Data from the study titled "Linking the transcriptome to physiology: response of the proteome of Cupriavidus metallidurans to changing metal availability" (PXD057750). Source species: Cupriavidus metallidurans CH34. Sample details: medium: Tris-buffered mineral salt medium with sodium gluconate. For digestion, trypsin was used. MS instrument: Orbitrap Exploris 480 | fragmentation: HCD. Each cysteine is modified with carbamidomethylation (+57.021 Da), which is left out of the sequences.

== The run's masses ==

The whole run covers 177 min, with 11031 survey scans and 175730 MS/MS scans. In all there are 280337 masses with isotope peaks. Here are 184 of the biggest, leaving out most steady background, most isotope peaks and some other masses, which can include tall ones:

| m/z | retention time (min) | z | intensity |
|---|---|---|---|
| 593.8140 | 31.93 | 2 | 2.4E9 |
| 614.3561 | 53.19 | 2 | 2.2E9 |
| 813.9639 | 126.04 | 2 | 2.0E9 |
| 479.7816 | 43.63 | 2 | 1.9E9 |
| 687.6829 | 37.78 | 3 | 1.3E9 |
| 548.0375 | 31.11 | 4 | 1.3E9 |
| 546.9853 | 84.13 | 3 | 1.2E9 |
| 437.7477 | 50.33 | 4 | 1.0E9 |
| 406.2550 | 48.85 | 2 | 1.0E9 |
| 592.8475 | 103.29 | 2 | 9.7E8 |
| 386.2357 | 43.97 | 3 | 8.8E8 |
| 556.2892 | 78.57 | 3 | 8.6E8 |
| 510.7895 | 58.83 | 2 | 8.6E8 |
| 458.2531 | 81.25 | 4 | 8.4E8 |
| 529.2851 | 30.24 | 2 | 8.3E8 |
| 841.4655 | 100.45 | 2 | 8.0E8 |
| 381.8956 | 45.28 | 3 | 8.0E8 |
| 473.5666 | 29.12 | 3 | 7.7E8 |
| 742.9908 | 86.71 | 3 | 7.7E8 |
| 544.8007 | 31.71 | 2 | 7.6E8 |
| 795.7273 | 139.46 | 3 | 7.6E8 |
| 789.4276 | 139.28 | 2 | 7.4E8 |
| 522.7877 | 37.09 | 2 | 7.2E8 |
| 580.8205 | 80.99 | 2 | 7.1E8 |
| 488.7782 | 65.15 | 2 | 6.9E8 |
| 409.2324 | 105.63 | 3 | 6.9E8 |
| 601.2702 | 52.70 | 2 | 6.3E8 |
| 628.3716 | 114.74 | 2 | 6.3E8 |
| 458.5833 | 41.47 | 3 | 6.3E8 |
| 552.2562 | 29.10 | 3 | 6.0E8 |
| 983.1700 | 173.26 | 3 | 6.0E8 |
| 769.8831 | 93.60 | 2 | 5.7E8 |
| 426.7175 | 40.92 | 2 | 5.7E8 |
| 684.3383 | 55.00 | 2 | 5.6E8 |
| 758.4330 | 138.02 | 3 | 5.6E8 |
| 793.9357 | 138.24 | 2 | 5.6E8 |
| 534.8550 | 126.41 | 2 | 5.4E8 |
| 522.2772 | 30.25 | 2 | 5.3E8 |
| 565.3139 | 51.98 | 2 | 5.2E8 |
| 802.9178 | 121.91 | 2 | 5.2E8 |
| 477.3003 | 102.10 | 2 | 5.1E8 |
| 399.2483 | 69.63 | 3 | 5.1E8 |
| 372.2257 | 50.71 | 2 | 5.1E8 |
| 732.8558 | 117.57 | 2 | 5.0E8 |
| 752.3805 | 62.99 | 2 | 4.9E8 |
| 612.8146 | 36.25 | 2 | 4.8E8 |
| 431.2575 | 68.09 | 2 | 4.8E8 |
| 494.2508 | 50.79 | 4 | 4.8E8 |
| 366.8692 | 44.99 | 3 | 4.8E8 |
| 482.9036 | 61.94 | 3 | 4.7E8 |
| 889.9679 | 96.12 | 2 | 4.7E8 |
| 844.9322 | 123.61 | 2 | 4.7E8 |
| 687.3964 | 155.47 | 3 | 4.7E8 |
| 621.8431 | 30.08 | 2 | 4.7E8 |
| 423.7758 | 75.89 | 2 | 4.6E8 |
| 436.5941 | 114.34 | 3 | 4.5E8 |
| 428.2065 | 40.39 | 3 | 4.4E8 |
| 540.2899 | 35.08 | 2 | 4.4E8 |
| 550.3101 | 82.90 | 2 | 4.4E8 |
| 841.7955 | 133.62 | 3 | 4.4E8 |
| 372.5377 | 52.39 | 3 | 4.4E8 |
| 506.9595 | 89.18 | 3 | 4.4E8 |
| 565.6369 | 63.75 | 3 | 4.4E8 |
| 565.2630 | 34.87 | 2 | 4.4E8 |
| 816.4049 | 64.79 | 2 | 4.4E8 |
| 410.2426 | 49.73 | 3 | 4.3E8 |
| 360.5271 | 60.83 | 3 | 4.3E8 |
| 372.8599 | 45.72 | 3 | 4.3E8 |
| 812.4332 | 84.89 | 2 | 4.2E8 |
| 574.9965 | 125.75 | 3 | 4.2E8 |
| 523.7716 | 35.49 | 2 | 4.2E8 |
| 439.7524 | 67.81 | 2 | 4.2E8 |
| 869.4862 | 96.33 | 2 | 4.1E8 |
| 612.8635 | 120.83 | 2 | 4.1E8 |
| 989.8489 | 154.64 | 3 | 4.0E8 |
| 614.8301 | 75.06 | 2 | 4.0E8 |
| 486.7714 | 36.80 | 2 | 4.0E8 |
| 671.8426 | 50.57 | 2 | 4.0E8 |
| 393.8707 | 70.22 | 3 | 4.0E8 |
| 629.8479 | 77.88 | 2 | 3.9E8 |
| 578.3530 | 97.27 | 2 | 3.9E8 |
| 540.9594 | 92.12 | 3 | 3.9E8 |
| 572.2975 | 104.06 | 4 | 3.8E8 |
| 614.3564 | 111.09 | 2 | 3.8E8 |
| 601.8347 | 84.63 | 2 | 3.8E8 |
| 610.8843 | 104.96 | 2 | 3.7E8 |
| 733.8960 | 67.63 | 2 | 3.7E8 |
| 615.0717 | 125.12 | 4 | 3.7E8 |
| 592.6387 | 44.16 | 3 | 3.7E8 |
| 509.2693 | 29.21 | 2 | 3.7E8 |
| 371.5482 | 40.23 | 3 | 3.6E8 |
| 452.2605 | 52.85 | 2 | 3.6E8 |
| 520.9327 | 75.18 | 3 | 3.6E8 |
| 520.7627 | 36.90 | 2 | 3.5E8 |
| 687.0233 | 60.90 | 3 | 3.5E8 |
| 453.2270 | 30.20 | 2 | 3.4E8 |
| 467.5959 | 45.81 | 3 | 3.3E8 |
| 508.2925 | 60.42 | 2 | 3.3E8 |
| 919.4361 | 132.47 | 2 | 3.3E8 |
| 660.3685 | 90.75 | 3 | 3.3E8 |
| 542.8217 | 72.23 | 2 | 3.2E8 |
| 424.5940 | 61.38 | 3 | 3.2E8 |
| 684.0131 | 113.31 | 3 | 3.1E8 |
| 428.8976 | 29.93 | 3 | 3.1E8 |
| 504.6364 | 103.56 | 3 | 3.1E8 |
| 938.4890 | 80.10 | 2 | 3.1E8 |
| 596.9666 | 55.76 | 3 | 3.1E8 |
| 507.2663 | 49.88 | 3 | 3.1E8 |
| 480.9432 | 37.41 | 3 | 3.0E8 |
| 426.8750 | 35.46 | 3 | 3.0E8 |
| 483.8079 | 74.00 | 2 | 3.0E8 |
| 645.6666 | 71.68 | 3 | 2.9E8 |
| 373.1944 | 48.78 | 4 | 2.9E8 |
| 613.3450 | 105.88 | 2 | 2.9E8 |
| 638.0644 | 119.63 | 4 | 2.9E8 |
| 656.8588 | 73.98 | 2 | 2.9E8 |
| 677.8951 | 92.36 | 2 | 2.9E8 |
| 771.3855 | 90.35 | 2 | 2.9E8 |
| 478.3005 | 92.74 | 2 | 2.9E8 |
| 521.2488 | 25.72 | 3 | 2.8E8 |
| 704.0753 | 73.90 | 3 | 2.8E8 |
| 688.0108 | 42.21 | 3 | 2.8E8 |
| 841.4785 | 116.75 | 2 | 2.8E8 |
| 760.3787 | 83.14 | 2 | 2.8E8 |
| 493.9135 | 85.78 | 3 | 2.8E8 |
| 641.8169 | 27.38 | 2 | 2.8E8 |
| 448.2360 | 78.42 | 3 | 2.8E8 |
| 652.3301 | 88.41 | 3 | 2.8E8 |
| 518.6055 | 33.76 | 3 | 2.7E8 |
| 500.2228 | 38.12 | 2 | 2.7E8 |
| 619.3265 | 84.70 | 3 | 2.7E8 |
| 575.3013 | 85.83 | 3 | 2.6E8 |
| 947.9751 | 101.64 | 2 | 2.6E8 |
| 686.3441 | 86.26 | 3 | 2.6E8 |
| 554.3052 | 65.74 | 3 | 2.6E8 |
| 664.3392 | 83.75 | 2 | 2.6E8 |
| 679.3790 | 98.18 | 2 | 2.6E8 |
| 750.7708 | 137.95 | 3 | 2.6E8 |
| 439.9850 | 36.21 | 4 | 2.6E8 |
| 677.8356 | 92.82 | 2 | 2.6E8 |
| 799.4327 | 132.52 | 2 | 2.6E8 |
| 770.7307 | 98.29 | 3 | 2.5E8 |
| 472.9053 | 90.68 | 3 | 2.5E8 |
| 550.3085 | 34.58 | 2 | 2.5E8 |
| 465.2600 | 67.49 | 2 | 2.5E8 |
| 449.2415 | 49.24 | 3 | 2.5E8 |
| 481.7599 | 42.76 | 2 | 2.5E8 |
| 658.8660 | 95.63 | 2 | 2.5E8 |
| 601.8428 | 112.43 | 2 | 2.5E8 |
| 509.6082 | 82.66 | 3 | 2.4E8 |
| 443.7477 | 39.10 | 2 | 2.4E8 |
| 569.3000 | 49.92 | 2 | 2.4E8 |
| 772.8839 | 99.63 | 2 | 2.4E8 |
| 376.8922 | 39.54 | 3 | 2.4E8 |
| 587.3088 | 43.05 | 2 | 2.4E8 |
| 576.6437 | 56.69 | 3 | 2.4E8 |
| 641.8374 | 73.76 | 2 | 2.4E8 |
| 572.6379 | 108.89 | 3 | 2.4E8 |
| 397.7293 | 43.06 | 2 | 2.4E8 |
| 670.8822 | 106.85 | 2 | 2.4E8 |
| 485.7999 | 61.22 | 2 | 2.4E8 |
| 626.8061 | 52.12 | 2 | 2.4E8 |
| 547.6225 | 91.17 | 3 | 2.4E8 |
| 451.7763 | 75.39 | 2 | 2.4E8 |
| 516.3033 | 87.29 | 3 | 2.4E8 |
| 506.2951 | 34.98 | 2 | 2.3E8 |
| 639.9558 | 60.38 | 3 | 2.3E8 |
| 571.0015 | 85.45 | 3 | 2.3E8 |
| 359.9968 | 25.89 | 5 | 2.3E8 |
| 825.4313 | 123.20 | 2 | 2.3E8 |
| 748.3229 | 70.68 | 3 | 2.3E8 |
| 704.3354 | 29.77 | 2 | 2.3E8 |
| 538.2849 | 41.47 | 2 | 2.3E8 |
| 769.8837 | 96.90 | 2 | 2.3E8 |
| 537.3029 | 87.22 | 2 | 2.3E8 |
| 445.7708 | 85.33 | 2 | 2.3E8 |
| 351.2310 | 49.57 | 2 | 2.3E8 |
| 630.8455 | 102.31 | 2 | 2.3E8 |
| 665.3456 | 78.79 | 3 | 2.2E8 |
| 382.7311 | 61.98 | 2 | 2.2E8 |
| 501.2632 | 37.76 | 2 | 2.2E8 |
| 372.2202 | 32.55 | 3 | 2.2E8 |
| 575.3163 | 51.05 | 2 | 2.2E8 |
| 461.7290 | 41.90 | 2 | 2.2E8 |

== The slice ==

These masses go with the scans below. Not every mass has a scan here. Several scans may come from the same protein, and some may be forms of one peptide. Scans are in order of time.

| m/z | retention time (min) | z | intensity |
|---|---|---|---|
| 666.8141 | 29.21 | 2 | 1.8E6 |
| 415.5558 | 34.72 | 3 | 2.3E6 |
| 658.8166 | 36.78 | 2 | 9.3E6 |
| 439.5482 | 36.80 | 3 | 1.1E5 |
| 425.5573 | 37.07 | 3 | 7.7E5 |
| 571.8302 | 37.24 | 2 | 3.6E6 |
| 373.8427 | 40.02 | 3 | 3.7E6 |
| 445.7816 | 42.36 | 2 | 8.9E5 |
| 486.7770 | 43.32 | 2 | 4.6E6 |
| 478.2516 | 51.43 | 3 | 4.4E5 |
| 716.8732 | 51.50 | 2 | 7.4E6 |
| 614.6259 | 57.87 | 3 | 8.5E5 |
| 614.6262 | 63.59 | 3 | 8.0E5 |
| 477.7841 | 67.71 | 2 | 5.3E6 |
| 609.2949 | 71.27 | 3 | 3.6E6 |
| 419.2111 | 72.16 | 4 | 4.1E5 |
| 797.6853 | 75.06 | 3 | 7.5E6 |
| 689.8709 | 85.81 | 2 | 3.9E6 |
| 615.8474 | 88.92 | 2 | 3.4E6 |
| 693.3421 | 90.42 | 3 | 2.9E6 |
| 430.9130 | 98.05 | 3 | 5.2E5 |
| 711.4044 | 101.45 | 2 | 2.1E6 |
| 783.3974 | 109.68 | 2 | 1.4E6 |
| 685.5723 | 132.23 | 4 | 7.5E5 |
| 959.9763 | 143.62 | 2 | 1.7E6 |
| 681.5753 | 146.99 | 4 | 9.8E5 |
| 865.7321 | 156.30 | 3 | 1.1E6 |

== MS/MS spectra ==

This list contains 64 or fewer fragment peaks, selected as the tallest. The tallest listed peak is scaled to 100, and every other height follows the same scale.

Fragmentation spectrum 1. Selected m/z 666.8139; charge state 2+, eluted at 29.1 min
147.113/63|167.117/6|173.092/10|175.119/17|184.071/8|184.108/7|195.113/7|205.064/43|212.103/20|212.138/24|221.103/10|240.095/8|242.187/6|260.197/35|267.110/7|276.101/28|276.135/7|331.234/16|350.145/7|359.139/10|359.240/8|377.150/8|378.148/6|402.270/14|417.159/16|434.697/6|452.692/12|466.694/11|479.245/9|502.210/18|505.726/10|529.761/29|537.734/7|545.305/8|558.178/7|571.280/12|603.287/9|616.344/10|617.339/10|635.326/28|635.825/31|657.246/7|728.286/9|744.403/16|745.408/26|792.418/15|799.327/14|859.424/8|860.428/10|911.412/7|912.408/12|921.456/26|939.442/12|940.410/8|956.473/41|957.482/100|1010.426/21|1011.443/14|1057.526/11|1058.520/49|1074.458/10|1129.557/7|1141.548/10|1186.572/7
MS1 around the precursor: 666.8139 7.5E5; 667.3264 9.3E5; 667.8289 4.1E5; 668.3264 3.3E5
Rank 1: M[+15.9949]GATPDQAGEAIR, secure, 99%
Protein: 2-Oxopent-4-enoate hydratase (mhpD2, Q1LSA9)
Annotation: 175.119 y1 | 205.064 b2 | 212.103 b3-CH4SO | 276.101 b3 | 359.139 b4-H2O | 359.240 y3 | 377.150 b4 | 545.305 y5 | 616.344 y6 | 744.403 y7 | 859.424 y8 | 956.473 y9 | 1057.526 y10

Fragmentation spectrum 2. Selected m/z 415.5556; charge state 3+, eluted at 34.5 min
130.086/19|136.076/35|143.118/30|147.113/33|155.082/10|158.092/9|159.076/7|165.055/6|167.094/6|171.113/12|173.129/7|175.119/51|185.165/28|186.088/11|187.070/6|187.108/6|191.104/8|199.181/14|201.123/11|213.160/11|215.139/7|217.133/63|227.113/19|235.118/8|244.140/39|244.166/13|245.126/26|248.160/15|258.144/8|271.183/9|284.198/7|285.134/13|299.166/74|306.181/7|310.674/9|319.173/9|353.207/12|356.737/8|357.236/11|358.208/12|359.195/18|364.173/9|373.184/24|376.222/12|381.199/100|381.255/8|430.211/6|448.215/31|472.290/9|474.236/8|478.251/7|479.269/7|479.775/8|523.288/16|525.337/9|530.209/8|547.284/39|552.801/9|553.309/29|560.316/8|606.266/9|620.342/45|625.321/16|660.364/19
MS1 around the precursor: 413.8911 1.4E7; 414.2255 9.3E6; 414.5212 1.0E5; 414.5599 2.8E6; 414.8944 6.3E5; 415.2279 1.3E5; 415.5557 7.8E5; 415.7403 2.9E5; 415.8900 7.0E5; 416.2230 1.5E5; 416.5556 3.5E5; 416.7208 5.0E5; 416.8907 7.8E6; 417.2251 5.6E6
Rank 1: SRHPFPFQTK, secure, 99%
Protein: 2-Oxopent-4-enoate hydratase (mhpD2, Q1LSA9)
Annotation: 130.086 y1-NH3 | 147.113 y1 | 191.104 b3 2+ | 227.113 b2-NH3 | 244.140 b2 | 248.160 y2 | 310.674 y5 2+ | 353.207 a3 | 358.208 y3-H2O | 359.195 y3-NH3 | 364.173 b3-NH3 | 373.184 internal PFQ | 376.222 y3 | 381.199 b3 | 474.236 internal PFQT | 478.251 b4 | 523.288 y4 | 620.342 y5 | 625.321 b5

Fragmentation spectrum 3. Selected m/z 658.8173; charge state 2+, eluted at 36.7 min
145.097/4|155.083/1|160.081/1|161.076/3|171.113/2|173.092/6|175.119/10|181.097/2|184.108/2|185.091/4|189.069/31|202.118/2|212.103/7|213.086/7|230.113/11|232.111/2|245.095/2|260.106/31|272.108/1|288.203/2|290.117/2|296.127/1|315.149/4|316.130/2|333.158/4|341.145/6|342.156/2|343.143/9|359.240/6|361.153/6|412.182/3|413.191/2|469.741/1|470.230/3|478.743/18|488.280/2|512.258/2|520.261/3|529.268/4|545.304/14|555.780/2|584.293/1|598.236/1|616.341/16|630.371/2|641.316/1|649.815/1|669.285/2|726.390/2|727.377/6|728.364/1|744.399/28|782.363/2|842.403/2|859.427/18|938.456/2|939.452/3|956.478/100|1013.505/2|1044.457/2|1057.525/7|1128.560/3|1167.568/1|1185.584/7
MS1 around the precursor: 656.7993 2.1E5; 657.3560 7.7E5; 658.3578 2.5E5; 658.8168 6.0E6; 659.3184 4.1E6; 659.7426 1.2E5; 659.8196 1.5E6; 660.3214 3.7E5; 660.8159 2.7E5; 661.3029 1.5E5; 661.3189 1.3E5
Compared with scan 1, this peptide measures about 15.99 Da lighter. Shared peaks include that scan's y1, y3, y5, y6, y7, y8, y9 and y10. Shifted by that mass: scan 1's b2 to 189.069, b3 to 260.106, b4 to 361.153.
Rank 1: MGATPDQAGEAIR, secure, 99%
Protein: 2-Oxopent-4-enoate hydratase (mhpD2, Q1LSA9)
Annotation: 145.097 internal AT-CO | 161.076 a2 | 173.092 internal AT | 175.119 y1 | 185.091 internal PD-CO | 189.069 b2 | 212.103 internal GAT-H2O | 213.086 internal PD | 230.113 internal GAT | 232.111 a3 | 260.106 b3 | 288.203 y2 | 333.158 a4 | 341.145 internal PDQ | 343.143 b4-H2O | 359.240 y3 | 361.153 b4 | 412.182 internal PDQA | 469.741 y9-H2O 2+ | 470.230 y9-NH3 2+ | 478.743 y9 2+ | 488.280 y4 | 520.261 y10-H2O 2+ | 529.268 y10 2+ | 545.304 y5 | 555.780 y11-H2O 2+ | 584.293 y12-H2O 2+ | 616.341 y6 | 649.815 prec-H2O 2+ | 726.390 y7-H2O | 727.377 y7-NH3 | 744.399 y7 | 842.403 y8-NH3 | 859.427 y8 | 939.452 y9-NH3 | 956.478 y9 | 1057.525 y10 | 1128.560 y11 | 1167.568 y12-H2O | 1185.584 y12

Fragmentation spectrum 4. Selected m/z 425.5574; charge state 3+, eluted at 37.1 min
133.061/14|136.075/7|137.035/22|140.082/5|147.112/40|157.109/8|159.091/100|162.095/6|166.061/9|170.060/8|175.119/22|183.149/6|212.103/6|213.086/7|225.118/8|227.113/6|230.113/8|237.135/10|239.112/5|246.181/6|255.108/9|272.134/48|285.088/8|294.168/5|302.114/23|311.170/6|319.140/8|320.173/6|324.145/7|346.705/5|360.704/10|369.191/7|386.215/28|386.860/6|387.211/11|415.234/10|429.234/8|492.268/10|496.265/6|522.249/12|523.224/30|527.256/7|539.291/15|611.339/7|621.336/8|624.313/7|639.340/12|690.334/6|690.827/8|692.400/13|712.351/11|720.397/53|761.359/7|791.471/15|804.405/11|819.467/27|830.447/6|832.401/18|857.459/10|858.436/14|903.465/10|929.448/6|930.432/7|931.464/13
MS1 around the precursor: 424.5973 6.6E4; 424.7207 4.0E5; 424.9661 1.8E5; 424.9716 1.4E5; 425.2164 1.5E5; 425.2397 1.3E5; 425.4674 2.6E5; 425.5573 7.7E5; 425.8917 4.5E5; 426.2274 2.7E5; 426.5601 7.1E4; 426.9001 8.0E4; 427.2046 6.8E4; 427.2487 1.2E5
Rank 1: VHRPMVVHWN, secure, 99%
Protein: 2-Oxopent-4-enoate hydratase (mhpD2, Q1LSA9)
Annotation: 133.061 y1 | 159.091 imm(W) | 237.135 b2 | 302.114 y2-NH3 | 311.170 b5 2+ | 319.140 y2 | 360.704 b6 2+ | 621.336 b5 | 692.400 a6 | 720.397 b6 | 791.471 a7 | 819.467 b7

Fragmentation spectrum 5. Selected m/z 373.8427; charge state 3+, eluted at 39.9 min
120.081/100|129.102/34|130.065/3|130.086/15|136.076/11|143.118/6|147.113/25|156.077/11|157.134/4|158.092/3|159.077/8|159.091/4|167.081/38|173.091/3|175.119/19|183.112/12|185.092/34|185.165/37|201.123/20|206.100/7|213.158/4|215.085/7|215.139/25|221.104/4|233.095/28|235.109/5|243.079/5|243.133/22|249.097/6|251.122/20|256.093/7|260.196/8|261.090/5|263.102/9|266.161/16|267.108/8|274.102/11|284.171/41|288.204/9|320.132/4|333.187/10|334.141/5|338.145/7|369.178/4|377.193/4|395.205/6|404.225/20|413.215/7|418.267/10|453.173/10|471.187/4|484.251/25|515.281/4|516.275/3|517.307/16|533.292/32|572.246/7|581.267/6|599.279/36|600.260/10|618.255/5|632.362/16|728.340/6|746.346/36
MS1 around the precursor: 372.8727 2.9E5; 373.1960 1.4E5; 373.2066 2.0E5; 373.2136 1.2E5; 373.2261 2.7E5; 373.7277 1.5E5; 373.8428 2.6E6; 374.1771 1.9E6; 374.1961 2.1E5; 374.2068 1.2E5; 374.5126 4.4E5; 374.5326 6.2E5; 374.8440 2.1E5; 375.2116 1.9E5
Rank 1: IEMFDAEHK, secure, 99%
Protein: 2-Oxopent-4-enoate hydratase (mhpD2, Q1LSA9)
Annotation: 120.081 imm(F) | 129.102 y1-H2O | 130.086 y1-NH3 | 147.113 y1 | 215.139 a2 | 243.133 b2 | 266.161 y2-H2O | 284.171 y2 | 334.141 internal FDA | 338.145 internal AEH | 395.205 y3-H2O | 413.215 y3 | 453.173 internal DAEH | 484.251 y4 | 581.267 y5-H2O | 599.279 y5 | 618.255 b5-H2O | 728.340 y6-H2O | 746.346 y6

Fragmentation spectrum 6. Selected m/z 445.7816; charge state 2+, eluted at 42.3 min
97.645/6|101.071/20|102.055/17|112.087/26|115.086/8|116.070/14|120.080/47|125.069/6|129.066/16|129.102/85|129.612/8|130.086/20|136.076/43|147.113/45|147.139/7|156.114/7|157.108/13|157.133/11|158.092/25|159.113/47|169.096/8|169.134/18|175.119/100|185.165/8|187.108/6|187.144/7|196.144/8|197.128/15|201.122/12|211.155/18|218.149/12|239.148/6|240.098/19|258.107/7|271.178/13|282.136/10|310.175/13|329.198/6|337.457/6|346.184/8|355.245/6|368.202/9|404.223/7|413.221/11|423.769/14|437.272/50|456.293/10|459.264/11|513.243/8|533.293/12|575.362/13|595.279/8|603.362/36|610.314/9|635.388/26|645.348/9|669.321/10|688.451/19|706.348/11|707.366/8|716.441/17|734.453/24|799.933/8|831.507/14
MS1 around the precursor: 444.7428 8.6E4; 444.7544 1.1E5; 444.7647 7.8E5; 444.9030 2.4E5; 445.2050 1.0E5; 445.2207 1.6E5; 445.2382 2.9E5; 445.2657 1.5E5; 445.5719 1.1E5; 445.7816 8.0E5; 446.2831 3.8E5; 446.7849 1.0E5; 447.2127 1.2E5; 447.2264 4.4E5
Rank 1: RVVTFLR, secure, 99%
Protein: DUF1697 domain-containing protein (Rmet_4434, Q1LEX7)
Annotation: 112.087 imm(R-NH3) | 120.080 imm(F) | 157.108 y1-H2O | 158.092 y1-NH3 | 175.119 y1 | 239.148 b2-NH3 | 271.178 y2-NH3 | 355.245 b3 | 437.272 prec-NH3 2+ | 456.293 b4 | 603.362 b5 | 635.388 y5 | 688.451 a6 | 716.441 b6 | 734.453 y6

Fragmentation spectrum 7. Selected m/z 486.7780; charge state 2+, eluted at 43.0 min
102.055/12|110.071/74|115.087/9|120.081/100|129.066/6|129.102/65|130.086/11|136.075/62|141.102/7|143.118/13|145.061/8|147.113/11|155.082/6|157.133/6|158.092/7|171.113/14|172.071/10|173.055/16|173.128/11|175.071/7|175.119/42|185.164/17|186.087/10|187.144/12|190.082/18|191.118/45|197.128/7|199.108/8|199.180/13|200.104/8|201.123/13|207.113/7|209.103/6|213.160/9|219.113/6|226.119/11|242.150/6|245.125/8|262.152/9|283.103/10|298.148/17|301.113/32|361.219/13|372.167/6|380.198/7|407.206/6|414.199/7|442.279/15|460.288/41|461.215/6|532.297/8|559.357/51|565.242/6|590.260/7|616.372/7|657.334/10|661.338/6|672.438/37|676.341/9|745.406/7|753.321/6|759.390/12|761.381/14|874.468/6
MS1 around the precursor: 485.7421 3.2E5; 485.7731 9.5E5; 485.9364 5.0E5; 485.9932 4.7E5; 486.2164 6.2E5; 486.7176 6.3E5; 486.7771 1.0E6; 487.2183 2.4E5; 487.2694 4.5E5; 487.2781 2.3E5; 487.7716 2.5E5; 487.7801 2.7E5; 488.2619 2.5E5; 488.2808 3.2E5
Rank 1: DGQLVVVSR, secure, 99%
Protein: 2-Oxopent-4-enoate hydratase (mhpD2, Q1LSA9)
Annotation: 145.061 a2 | 158.092 y1-NH3 | 173.055 b2 | 175.119 y1 | 245.125 y2-NH3 | 262.152 y2 | 283.103 b3-H2O | 301.113 b3 | 361.219 y3 | 414.199 b4 | 442.279 y4-H2O | 460.288 y4 | 559.357 y5 | 672.438 y6

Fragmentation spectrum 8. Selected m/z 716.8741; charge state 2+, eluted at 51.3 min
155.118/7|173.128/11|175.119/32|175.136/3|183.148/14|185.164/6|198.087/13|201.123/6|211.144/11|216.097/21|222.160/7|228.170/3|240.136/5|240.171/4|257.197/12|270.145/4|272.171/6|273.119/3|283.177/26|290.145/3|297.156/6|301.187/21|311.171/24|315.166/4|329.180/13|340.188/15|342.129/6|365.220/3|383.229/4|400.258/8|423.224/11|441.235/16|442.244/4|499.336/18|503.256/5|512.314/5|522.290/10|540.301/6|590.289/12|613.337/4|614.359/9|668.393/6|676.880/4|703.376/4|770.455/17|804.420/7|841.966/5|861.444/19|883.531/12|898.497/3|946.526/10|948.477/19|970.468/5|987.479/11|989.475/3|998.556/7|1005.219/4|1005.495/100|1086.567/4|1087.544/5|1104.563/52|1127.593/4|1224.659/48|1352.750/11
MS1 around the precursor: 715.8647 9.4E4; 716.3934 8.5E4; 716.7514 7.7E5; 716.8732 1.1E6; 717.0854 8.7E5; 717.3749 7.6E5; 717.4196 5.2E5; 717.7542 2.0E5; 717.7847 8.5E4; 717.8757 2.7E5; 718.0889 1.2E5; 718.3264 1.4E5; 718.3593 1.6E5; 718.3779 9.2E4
Rank 1: AGSIVGSGTISNVDR, secure, 99%
Protein: 2-Oxopent-4-enoate hydratase (mhpD2, Q1LSA9)
Annotation: 173.128 internal SI-CO | 175.119 y1 | 198.087 b3-H2O | 201.123 internal SI | 216.097 b3 | 273.119 y2-NH3 | 290.145 y2 | 297.156 internal ISN-H2O | 301.187 a4 | 311.171 b4-H2O | 315.166 internal ISN | 329.180 b4 | 503.256 y4 | 590.289 y5 | 703.376 y6 | 804.420 y7 | 861.444 y8 | 948.477 y9 | 987.479 y10-H2O | 1005.495 y10 | 1087.544 y11-NH3 | 1104.563 y11

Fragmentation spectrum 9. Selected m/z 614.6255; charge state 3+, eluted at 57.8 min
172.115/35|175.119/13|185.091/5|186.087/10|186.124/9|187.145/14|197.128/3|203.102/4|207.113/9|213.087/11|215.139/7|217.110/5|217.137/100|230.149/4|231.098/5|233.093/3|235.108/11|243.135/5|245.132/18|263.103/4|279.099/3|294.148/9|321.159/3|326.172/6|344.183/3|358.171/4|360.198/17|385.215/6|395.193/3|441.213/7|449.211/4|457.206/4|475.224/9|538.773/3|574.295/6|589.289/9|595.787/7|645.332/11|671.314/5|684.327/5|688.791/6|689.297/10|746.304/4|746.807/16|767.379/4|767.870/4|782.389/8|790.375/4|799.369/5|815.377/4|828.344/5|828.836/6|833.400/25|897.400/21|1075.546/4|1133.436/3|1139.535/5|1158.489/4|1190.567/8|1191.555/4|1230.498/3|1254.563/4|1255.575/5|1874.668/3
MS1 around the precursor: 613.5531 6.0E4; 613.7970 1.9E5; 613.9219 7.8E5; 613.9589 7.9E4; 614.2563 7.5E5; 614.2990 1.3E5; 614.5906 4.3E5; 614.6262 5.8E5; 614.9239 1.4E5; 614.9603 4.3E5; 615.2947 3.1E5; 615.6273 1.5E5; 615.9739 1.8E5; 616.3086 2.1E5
Rank 1: MIETIDGGKPETEFM[+15.9949]K, secure, 99%
Protein: 2-Oxopent-4-enoate hydratase (mhpD2, Q1LSA9)
Annotation: 217.137 a2 | 230.149 y2-CH4SO | 245.132 b2 | 294.148 y2 | 326.172 internal IET-H2O | 344.183 internal IET | 358.171 internal DGGK | 441.213 y3 | 449.211 y7 2+ | 457.206 b4-H2O | 475.224 b4 | 671.314 y5 | 684.327 y12 2+ | 790.375 y14-H2O 2+ | 799.369 y14 2+ | 833.400 y7-CH4SO | 897.400 y7 | 1075.546 y10-CH4SO | 1139.535 y10 | 1190.567 y11-CH4SO | 1254.563 y11 | 1255.575 b12-NH3

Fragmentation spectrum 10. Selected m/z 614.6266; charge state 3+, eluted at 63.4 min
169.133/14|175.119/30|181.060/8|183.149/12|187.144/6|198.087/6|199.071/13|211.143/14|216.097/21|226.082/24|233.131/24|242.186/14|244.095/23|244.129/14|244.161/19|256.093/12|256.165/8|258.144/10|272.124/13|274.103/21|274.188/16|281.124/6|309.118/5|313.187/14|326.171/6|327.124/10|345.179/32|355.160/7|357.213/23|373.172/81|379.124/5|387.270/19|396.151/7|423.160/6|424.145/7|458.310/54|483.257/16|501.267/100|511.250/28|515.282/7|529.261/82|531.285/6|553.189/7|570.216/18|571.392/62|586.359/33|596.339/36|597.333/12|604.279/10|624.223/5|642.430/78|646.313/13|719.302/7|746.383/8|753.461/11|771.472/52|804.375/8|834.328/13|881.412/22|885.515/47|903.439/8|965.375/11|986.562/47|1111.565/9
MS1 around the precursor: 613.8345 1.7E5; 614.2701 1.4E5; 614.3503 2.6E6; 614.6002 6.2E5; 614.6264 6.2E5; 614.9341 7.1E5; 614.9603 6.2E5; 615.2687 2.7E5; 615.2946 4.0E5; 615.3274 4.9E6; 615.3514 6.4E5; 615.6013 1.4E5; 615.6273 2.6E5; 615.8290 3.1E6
Rank 1: M[+15.9949]IETIDGGKPETEFMK, uncertain, 55%
Protein: 2-Oxopent-4-enoate hydratase (mhpD2, Q1LSA9), if the peptide is right
Annotation: 233.131 a2 | 326.171 b3-CH4SO | 881.412 y7
Further peaks fit a co-eluting peptide: ENTNEALALVR, 2+, precursor 615.33. Ions: 175.119 y1 | 274.188 y2 | 387.270 y3 | 458.310 y4 | 571.392 y5 | 642.430 y6 | 771.472 y7 | 885.515 y8 | 986.562 y9

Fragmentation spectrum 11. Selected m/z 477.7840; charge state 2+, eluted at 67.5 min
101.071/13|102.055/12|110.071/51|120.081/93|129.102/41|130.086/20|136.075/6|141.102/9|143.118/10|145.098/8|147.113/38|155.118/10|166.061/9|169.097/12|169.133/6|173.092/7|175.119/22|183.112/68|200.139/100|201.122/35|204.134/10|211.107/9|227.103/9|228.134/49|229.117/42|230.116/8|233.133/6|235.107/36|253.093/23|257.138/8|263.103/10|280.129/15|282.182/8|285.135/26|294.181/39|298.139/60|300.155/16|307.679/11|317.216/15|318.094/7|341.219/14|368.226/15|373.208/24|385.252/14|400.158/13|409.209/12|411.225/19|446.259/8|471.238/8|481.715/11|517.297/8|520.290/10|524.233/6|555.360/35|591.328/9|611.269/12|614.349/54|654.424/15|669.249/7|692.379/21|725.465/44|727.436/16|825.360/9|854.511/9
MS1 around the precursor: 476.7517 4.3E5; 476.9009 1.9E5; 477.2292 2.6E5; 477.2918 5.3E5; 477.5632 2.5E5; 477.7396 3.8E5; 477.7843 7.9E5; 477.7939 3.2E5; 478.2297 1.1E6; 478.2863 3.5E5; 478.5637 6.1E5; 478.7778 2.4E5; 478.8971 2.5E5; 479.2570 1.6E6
Rank 1: NLIPAELGK, secure, 99%
Protein: 2-Oxopent-4-enoate hydratase (mhpD2, Q1LSA9)
Annotation: 102.055 imm(E) | 129.102 y1-H2O | 130.086 y1-NH3 | 147.113 y1 | 200.139 a2 | 204.134 y2 | 211.107 b2-NH3 | 228.134 b2 | 280.129 internal PAE-H2O | 282.182 internal IPA | 298.139 internal PAE | 300.155 internal ELG | 307.679 y6 2+ | 317.216 y3 | 341.219 b3 | 411.225 internal IPAE | 446.259 y4 | 517.297 y5 | 614.349 y6 | 727.436 y7

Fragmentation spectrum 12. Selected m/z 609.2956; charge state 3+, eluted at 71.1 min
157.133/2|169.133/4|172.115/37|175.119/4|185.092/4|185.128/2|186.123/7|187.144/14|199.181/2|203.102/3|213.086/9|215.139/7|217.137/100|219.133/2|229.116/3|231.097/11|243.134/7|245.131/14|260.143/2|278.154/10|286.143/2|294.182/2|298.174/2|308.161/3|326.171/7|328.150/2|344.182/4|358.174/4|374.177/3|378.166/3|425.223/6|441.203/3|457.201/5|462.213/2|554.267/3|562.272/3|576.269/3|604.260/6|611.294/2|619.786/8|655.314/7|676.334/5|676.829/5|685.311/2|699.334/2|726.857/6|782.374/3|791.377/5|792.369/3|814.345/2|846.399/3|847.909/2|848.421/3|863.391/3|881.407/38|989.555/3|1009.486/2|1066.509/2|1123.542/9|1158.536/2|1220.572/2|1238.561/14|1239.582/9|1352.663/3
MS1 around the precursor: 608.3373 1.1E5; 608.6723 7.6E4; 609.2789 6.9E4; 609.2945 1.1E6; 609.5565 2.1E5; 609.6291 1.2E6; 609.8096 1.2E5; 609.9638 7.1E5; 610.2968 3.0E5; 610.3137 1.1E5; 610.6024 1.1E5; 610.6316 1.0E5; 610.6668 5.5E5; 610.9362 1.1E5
Relative to scan 9, this peptide measures about 15.99 Da lighter. The peaks in common include scan 9's b2. Shifted by that mass: scan 9's y2 to 278.154, y3 to 425.223, y5 to 655.314, y7 to 881.407, y10 to 1123.542.
Rank 1: MIETIDGGKPETEFMK, secure, 99%
Protein: 2-Oxopent-4-enoate hydratase (mhpD2, Q1LSA9)
Annotation: 186.123 internal GK | 187.144 internal TI-CO | 203.102 internal ET-CO | 213.086 internal ET-H2O | 215.139 internal TI | 217.137 a2 | 229.116 internal ID | 231.097 internal ET | 243.134 internal IE | 245.131 b2 | 260.143 y2-H2O | 278.154 y2 | 326.171 internal IET-H2O | 328.150 internal PET | 344.182 internal IET | 358.174 internal DGGK | 374.177 b3 | 378.166 internal TEF | 425.223 y3 | 441.203 y7 2+ | 554.267 y4 | 562.272 y10 2+ | 604.260 internal PETEF | 619.786 y11 2+ | 655.314 y5 | 676.334 y12 2+ | 676.829 y12 2+ M+1 | 685.311 b6-H2O | 726.857 y13 2+ | 782.374 y14-H2O 2+ | 791.377 y14 2+ | 847.909 y15 2+ | 863.391 y7-H2O | 881.407 y7 | 1009.486 y8 | 1066.509 y9 | 1123.542 y10 | 1220.572 y11-H2O | 1238.561 y11

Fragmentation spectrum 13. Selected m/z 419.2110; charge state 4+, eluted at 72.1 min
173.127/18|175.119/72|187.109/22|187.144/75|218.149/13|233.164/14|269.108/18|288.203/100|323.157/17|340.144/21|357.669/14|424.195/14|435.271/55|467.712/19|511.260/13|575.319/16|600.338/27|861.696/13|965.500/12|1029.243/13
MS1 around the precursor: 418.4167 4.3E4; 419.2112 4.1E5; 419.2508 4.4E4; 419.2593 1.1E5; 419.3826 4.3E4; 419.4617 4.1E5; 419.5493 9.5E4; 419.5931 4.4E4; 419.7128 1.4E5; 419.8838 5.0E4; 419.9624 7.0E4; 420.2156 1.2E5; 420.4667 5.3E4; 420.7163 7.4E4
Rank 1: AMHAELGHSFGTFIR, secure, 99%
Protein: DUF1697 domain-containing protein (Rmet_4434, Q1LEX7)
Annotation: 175.119 y1 | 269.108 internal MH | 288.203 y2 | 340.144 b3 | 424.195 b8 2+ | 435.271 y3 | 467.712 b9 2+ | 511.260 y9 2+

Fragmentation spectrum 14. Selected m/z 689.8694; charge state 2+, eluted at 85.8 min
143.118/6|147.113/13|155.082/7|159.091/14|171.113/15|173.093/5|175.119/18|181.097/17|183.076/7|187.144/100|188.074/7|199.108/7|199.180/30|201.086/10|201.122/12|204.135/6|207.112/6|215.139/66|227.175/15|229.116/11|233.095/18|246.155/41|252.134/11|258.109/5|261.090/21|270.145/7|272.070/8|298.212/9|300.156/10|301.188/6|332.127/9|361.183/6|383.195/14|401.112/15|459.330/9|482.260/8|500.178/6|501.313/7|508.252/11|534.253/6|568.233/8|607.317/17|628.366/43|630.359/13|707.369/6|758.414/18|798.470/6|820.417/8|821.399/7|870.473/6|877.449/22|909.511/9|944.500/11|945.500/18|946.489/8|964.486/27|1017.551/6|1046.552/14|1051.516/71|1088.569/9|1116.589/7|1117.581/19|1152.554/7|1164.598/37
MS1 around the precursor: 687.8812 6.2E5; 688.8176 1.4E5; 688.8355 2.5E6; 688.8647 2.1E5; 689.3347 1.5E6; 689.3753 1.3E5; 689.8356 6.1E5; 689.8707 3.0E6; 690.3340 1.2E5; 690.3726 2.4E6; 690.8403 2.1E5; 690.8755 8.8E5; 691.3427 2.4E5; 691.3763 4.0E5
Rank 1: TLLSSGNVVFDAR, secure, 99%
Protein: DUF1697 domain-containing protein (Rmet_4434, Q1LEX7)
Annotation: 175.119 y1 | 187.144 a2 | 199.180 internal LL-CO | 201.122 internal LS | 215.139 b2 | 227.175 internal LL | 246.155 y2 | 361.183 y3 | 508.252 y4 | 607.317 y5 | 877.449 y8 | 964.486 y9 | 1051.516 y10 | 1164.598 y11
Further peaks fit a co-eluting peptide: MEATWQEVLNR, 2+, precursor 688.84. Ions: 261.090 b2 | 332.127 b3 | 501.313 y4 | 630.359 y5 | 758.414 y6

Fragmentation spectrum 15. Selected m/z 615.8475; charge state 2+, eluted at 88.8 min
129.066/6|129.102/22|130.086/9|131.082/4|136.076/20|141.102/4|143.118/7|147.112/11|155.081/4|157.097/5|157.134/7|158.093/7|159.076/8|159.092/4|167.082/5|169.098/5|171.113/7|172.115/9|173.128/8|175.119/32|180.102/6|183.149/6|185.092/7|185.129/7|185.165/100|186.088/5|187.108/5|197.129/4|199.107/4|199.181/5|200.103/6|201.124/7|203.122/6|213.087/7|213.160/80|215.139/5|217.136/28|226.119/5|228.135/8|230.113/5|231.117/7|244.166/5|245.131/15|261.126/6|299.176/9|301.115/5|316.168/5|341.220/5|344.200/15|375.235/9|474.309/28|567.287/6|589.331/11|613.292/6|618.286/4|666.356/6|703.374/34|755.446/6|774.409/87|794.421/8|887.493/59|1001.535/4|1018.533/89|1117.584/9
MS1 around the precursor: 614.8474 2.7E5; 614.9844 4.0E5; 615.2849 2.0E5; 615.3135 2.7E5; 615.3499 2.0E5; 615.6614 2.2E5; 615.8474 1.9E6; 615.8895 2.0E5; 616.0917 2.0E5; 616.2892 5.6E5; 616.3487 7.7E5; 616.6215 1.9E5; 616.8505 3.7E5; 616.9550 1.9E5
Rank 1: LVMLANDVSLR, secure, 99%
Protein: 2-Oxopent-4-enoate hydratase (mhpD2, Q1LSA9)
Annotation: 157.134 internal LA-CO | 158.093 y1-NH3 | 169.098 internal VS-H2O | 173.128 internal SL-CO | 175.119 y1 | 185.129 internal LA | 185.165 a2 | 186.088 internal AN | 187.108 internal VS | 201.124 internal SL | 203.122 internal VM-CO | 213.160 b2 | 217.136 internal ML-CO | 231.117 internal VM | 245.131 internal ML | 301.115 internal AND | 316.168 internal MLA | 344.200 b3 | 375.235 y3 | 589.331 y5 | 703.374 y6 | 774.409 y7 | 887.493 y8 | 1018.533 y9

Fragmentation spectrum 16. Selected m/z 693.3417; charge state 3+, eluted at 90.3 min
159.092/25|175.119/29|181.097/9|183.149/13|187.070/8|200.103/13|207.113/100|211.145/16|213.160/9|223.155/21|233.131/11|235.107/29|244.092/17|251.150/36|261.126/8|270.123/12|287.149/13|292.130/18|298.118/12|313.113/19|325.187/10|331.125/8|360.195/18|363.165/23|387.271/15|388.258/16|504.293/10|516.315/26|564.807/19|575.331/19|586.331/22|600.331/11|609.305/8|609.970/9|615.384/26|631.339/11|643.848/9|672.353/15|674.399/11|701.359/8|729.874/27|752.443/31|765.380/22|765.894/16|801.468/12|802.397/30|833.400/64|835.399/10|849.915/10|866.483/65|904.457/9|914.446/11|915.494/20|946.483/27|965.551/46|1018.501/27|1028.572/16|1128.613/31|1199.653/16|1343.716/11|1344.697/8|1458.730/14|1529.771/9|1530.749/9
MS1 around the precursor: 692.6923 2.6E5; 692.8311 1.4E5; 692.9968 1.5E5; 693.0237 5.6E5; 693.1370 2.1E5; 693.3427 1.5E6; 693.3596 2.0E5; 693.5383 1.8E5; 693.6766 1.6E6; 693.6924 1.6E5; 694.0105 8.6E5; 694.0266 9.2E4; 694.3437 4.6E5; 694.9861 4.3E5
Rank 1: AYQWADGSAYVNHVELVR, secure, 99%
Protein: 2-Oxopent-4-enoate hydratase (mhpD2, Q1LSA9)
Annotation: 159.092 imm(W) | 175.119 y1 | 187.070 internal AD | 207.113 a2 | 213.160 internal LV | 235.107 b2 | 244.092 internal ADG | 292.130 internal YQ | 331.125 internal ADGS | 363.165 b3 | 387.271 y3 | 516.315 y4 | 564.807 y9 2+ | 600.331 y10 2+ | 615.384 y5 | 643.848 y11 2+ | 672.353 y12 2+ | 729.874 y13 2+ | 752.443 y6 | 765.380 y14 2+ | 849.915 y15-NH3 2+ | 866.483 y7 | 965.551 y8 | 1128.613 y9 | 1199.653 y10 | 1343.716 y12 | 1458.730 y13 | 1529.771 y14

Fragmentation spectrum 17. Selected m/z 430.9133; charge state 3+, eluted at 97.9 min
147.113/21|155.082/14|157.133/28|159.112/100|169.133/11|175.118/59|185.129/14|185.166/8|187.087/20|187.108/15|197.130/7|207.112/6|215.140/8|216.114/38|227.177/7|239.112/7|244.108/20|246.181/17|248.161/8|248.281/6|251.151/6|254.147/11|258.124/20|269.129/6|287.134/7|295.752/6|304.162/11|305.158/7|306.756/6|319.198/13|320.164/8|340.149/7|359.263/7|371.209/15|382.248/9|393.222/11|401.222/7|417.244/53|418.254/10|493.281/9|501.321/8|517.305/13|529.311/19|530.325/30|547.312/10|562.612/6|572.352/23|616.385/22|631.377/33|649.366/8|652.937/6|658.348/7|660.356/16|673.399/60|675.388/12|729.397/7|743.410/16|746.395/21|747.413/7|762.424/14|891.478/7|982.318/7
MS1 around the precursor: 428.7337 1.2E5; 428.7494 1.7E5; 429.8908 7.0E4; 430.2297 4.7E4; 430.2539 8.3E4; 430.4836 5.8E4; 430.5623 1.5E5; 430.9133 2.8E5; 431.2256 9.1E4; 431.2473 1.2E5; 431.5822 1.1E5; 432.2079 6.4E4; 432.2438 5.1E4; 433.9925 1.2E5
Rank 1: KGPVFMTLLER, secure, 99%
Protein: DUF1697 domain-containing protein (Rmet_4434, Q1LEX7)
Annotation: 175.118 y1 | 287.134 y2-NH3 | 304.162 y2 | 382.248 b4 | 401.222 internal GPVF | 417.244 y3 | 501.321 a5 | 529.311 b5 | 530.325 y4 | 631.377 y5 | 660.356 b6 | 762.424 y6 | 891.478 y7-H2O

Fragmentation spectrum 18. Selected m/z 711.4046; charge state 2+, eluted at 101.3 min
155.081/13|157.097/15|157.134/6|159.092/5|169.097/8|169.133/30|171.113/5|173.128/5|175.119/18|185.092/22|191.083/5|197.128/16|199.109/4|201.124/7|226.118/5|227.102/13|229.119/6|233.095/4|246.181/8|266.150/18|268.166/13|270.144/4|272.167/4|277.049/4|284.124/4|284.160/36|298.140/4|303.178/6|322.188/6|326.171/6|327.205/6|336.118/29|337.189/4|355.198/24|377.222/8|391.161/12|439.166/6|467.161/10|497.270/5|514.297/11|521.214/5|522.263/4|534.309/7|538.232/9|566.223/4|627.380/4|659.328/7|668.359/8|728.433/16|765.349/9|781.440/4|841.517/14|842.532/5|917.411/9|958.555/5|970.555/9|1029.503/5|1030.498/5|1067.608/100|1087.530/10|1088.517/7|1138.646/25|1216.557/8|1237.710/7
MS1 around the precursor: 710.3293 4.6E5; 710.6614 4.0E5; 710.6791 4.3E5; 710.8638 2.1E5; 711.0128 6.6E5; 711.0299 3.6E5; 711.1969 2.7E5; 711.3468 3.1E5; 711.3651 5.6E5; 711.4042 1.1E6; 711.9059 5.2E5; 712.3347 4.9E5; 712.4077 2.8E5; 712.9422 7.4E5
Rank 1: SPVAPEITLPIER, secure, 99%
Protein: DUF1697 domain-containing protein (Rmet_4434, Q1LEX7)
Annotation: 157.097 a2 | 169.097 internal AP | 169.133 internal PV-CO | 175.119 y1 | 185.092 b2 | 197.128 internal PV | 199.109 internal PE-CO | 227.102 internal PE | 266.150 b3-H2O | 284.160 b3 | 298.140 internal APE | 327.205 a4 | 337.189 b4-H2O | 355.198 b4 | 497.270 y4-NH3 | 514.297 y4 | 534.309 y9 2+ | 627.380 y5 | 728.433 y6 | 841.517 y7 | 970.555 y8 | 1067.608 y9 | 1138.646 y10 | 1237.710 y11
Further peaks fit a co-eluting peptide: LGPVEVSTMEGIEEHAEFR, 3+, precursor 710.68. Ions: 171.113 b2 | 268.166 b3 | 322.188 y2 | 522.263 y4 | 659.328 y5 | 917.411 y7 | 1030.498 y8 | 1216.557 y10

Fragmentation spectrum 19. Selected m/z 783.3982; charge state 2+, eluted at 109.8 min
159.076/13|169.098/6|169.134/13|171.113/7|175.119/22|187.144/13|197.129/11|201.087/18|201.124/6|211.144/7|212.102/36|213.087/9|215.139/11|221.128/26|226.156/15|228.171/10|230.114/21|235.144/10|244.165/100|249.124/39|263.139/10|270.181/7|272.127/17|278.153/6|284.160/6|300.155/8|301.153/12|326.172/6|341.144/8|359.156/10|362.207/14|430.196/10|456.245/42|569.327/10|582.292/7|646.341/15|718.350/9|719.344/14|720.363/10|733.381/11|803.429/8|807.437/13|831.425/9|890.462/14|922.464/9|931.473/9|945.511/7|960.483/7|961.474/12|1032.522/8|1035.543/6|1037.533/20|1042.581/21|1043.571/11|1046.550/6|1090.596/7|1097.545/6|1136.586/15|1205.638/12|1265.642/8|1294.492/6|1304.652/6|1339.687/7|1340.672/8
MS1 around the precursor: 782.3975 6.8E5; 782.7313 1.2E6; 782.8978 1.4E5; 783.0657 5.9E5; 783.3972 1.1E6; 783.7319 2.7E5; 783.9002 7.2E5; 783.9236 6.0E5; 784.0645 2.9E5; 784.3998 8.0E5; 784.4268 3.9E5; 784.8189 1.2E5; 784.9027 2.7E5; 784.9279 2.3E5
Rank 1: ASAAEVFSAYLPDPK, secure, 99%
Protein: DUF1697 domain-containing protein (Rmet_4434, Q1LEX7)
Annotation: 159.076 b2 | 212.102 b3-H2O | 226.156 y2-H2O | 230.114 b3 | 244.165 y2 | 272.127 internal AAE | 300.155 internal AEV | 301.153 b4 | 326.172 internal LPD | 359.156 internal SAAE | 430.196 b5 | 456.245 y4 | 569.327 y5 | 803.429 y7 | 890.462 y8 | 1037.533 y9 | 1136.586 y10 | 1265.642 y11

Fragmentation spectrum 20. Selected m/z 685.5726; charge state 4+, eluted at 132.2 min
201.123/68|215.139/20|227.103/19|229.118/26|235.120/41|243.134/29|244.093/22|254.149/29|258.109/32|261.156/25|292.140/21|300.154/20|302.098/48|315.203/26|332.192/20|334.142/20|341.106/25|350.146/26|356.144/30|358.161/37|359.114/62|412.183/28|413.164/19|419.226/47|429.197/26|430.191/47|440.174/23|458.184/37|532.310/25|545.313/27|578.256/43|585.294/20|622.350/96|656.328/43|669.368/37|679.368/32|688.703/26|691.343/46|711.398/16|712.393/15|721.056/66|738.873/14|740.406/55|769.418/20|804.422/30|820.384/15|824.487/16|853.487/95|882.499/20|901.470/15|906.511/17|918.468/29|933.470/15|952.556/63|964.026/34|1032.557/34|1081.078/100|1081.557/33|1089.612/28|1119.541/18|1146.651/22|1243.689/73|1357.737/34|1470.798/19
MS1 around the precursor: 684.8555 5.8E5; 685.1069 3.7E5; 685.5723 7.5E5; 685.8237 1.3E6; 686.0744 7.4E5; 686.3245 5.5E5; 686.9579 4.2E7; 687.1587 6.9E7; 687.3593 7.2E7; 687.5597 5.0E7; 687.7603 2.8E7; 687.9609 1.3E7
Rank 1: KVGSPDCGTDM[+15.9949]VFDFGQLIAHICR, uncertain, 60%
Protein: 2-Oxopent-4-enoate hydratase (mhpD2, Q1LSA9), if the peptide is right
Annotation: 585.294 y4 | 656.328 y5 | 738.873 y12 2+ | 769.418 y6 | 882.499 y7

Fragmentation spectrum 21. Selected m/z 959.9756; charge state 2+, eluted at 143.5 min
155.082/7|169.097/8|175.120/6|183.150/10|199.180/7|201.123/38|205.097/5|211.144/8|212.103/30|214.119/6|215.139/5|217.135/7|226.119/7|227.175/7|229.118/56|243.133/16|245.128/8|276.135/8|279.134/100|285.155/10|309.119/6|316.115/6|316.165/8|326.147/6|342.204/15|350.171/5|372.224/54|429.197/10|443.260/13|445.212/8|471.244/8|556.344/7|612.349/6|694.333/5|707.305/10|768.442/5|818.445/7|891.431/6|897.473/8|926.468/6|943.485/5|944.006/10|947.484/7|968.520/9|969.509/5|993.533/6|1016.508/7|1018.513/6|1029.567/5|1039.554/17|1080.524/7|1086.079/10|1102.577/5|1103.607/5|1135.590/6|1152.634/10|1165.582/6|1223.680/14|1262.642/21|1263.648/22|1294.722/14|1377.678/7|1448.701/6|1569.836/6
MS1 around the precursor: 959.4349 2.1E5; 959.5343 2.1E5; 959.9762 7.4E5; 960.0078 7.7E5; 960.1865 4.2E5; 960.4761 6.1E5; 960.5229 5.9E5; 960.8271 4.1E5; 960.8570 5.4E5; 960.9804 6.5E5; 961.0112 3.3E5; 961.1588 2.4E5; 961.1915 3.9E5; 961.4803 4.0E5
Rank 1: DLIEADPFAEFDLAPGAK, secure, 99%
Protein: DUF1697 domain-containing protein (Rmet_4434, Q1LEX7)
Annotation: 201.123 a2 | 226.119 internal APG | 229.118 b2 | 316.115 internal EAD | 316.165 internal PFA | 342.204 b3 | 372.224 y4 | 429.197 internal IEAD | 443.260 y5 | 471.244 b4 | 556.344 y6 | 707.305 internal PFAEFD | 818.445 y8 | 947.484 y9 | 1018.513 y10 | 1165.582 y11 | 1262.642 y12 | 1263.648 y12 M+1 | 1377.678 y13 | 1448.701 y14

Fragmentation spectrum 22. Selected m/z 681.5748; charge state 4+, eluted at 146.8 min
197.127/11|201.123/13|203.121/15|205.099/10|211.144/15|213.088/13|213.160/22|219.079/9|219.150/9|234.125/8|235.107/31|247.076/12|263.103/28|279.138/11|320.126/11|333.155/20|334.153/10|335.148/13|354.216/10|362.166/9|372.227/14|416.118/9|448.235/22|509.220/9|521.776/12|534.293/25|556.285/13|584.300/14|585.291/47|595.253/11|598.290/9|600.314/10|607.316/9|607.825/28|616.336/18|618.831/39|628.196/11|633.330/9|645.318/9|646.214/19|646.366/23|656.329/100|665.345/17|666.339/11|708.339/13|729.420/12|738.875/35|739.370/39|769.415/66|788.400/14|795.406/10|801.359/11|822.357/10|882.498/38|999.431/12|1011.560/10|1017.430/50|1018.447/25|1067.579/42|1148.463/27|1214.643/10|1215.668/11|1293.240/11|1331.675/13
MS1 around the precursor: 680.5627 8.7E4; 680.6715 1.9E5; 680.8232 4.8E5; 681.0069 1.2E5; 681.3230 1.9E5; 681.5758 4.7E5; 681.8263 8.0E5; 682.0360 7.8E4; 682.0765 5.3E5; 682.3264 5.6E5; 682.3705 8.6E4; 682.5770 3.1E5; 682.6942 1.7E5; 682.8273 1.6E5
Rank 1: KVGSPDCGTDMVFDFGQLIAHICR, secure, 99%
Protein: 2-Oxopent-4-enoate hydratase (mhpD2, Q1LSA9)
Annotation: 205.099 internal FG | 211.144 b2-NH3 | 213.088 internal PD | 219.079 internal DM-CO | 235.107 internal FD-CO | 247.076 internal DM | 263.103 internal FD | 320.126 internal DFG | 333.155 internal FGQ | 335.148 y2 | 354.216 b4-H2O | 372.227 b4 | 448.235 y3 | 509.220 b10 2+ | 534.293 y9 2+ | 584.300 b6 | 585.291 y4 | 607.825 y10 2+ | 646.214 internal PDCGTD | 656.329 y5 | 665.345 y11 2+ | 738.875 y12 2+ | 739.370 y12 2+ M+1 | 769.415 y6 | 788.400 y13 2+ | 801.359 b8 | 882.498 y7 | 999.431 b10-H2O | 1017.430 b10 | 1067.579 y9 | 1148.463 b11 | 1214.643 y10

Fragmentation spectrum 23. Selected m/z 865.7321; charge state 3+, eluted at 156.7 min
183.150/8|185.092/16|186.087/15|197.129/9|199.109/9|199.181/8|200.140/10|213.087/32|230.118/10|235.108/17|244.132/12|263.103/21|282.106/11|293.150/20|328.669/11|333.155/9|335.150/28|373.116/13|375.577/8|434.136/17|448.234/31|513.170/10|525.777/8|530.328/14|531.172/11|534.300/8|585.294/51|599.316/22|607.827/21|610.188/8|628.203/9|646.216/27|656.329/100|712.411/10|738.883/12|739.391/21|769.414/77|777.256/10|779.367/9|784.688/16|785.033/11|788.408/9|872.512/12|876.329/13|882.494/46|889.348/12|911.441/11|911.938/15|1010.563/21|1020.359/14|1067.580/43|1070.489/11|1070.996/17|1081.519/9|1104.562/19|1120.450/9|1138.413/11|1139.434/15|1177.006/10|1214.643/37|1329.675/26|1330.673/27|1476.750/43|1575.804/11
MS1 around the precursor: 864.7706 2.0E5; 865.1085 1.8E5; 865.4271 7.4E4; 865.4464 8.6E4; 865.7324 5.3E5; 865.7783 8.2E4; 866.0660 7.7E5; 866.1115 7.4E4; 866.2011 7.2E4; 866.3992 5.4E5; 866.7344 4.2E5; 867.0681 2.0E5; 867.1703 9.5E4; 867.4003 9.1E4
Compared with scan 22, this peptide measures about 128.10 Da lighter. Shared peaks include scan 22's y6, y7, y9, y9 2+, y10, y10 2+, y12 2+ and y13 2+. Shifted by that mass: scan 22's b4 to 244.132 (b3 here), b10 to 889.348 (b9 here).
Rank 1: VGSPDCGTDMVFDFGQLIAHICR, secure, 99%
Protein: 2-Oxopent-4-enoate hydratase (mhpD2, Q1LSA9)
Annotation: 185.092 internal SP | 186.087 internal GQ | 213.087 internal PD | 235.108 internal FD-CO | 244.132 b3 | 263.103 internal FD | 293.150 y4 2+ | 328.669 y5 2+ | 333.155 internal FGQ | 335.150 y2 | 373.116 internal PDC | 434.136 internal DCGT | 448.234 y3 | 525.777 y9-NH3 2+ | 534.300 y9 2+ | 585.294 y4 | 599.316 y10-NH3 2+ | 607.827 y10 2+ | 646.216 internal PDCGTD | 656.329 y5 | 738.883 y12 2+ | 739.391 y12 2+ M+1 | 769.414 y6 | 784.688 y20 3+ | 788.408 y13 2+ | 882.494 y7 | 889.348 b9 | 911.441 y15 2+ | 911.938 y15 2+ M+1 | 1010.563 y8 | 1067.580 y9 | 1070.489 y18 2+ | 1070.996 y18 2+ M+1 | 1214.643 y10 | 1329.675 y11 | 1330.673 y11 M+1 | 1476.750 y12 | 1575.804 y13

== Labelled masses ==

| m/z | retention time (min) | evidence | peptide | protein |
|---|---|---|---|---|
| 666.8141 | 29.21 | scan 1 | M[+15.9949]GATPDQAGEAIR | mhpD2 |
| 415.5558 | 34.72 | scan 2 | SRHPFPFQTK | mhpD2 |
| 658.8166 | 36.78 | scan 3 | MGATPDQAGEAIR | mhpD2 |
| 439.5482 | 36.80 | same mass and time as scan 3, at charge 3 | MGATPDQAGEAIR | mhpD2 |
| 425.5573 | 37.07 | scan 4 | VHRPMVVHWN | mhpD2 |
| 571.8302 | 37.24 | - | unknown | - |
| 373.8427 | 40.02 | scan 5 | IEMFDAEHK | mhpD2 |
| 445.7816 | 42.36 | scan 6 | RVVTFLR | DUF1697 domain-containing protein (Q1LEX7) |
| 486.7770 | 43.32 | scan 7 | DGQLVVVSR | mhpD2 |
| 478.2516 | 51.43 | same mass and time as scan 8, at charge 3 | AGSIVGSGTISNVDR | mhpD2 |
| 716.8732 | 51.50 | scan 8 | AGSIVGSGTISNVDR | mhpD2 |
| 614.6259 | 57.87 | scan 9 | MIETIDGGKPETEFM[+15.9949]K | mhpD2 |
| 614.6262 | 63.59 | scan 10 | M[+15.9949]IETIDGGKPETEFMK (uncertain) | mhpD2, if the peptide is right |
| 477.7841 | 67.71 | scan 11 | NLIPAELGK | mhpD2 |
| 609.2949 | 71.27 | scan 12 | MIETIDGGKPETEFMK | mhpD2 |
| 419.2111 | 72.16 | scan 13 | AMHAELGHSFGTFIR | DUF1697 domain-containing protein (Q1LEX7) |
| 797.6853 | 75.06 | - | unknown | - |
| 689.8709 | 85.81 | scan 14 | TLLSSGNVVFDAR | DUF1697 domain-containing protein (Q1LEX7) |
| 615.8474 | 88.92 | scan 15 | LVMLANDVSLR | mhpD2 |
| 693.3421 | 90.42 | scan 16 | AYQWADGSAYVNHVELVR | mhpD2 |
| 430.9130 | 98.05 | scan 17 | KGPVFMTLLER | DUF1697 domain-containing protein (Q1LEX7) |
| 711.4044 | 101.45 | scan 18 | SPVAPEITLPIER | DUF1697 domain-containing protein (Q1LEX7) |
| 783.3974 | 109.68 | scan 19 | ASAAEVFSAYLPDPK | DUF1697 domain-containing protein (Q1LEX7) |
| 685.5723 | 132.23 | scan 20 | KVGSPDCGTDM[+15.9949]VFDFGQLIAHICR (uncertain) | mhpD2, if the peptide is right |
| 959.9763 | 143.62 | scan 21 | DLIEADPFAEFDLAPGAK | DUF1697 domain-containing protein (Q1LEX7) |
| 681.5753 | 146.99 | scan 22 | KVGSPDCGTDMVFDFGQLIAHICR | mhpD2 |
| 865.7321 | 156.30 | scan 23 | VGSPDCGTDMVFDFGQLIAHICR | mhpD2 |

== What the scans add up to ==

- Scans 1, 2, 3, 4, 5, 7, 8, 9, 11, 12, 15, 16, 22 and 23: 12 peptides of 2-Oxopent-4-enoate hydratase (mhpD2, Q1LSA9). These scans cover residues 32-40, 81-90, 99-116, 172-204, 236-245, 248-271, 277-291, 303-318 and 325-333 of its 346 residues. Scans 10 and 20 may belong here too.
- Scans 6, 13, 14, 17, 18, 19 and 21: 7 peptides of DUF1697 domain-containing protein (Rmet_4434, Q1LEX7). These scans cover residues 22-34, 48-62, 69-106 and 114-139 of its 159 residues.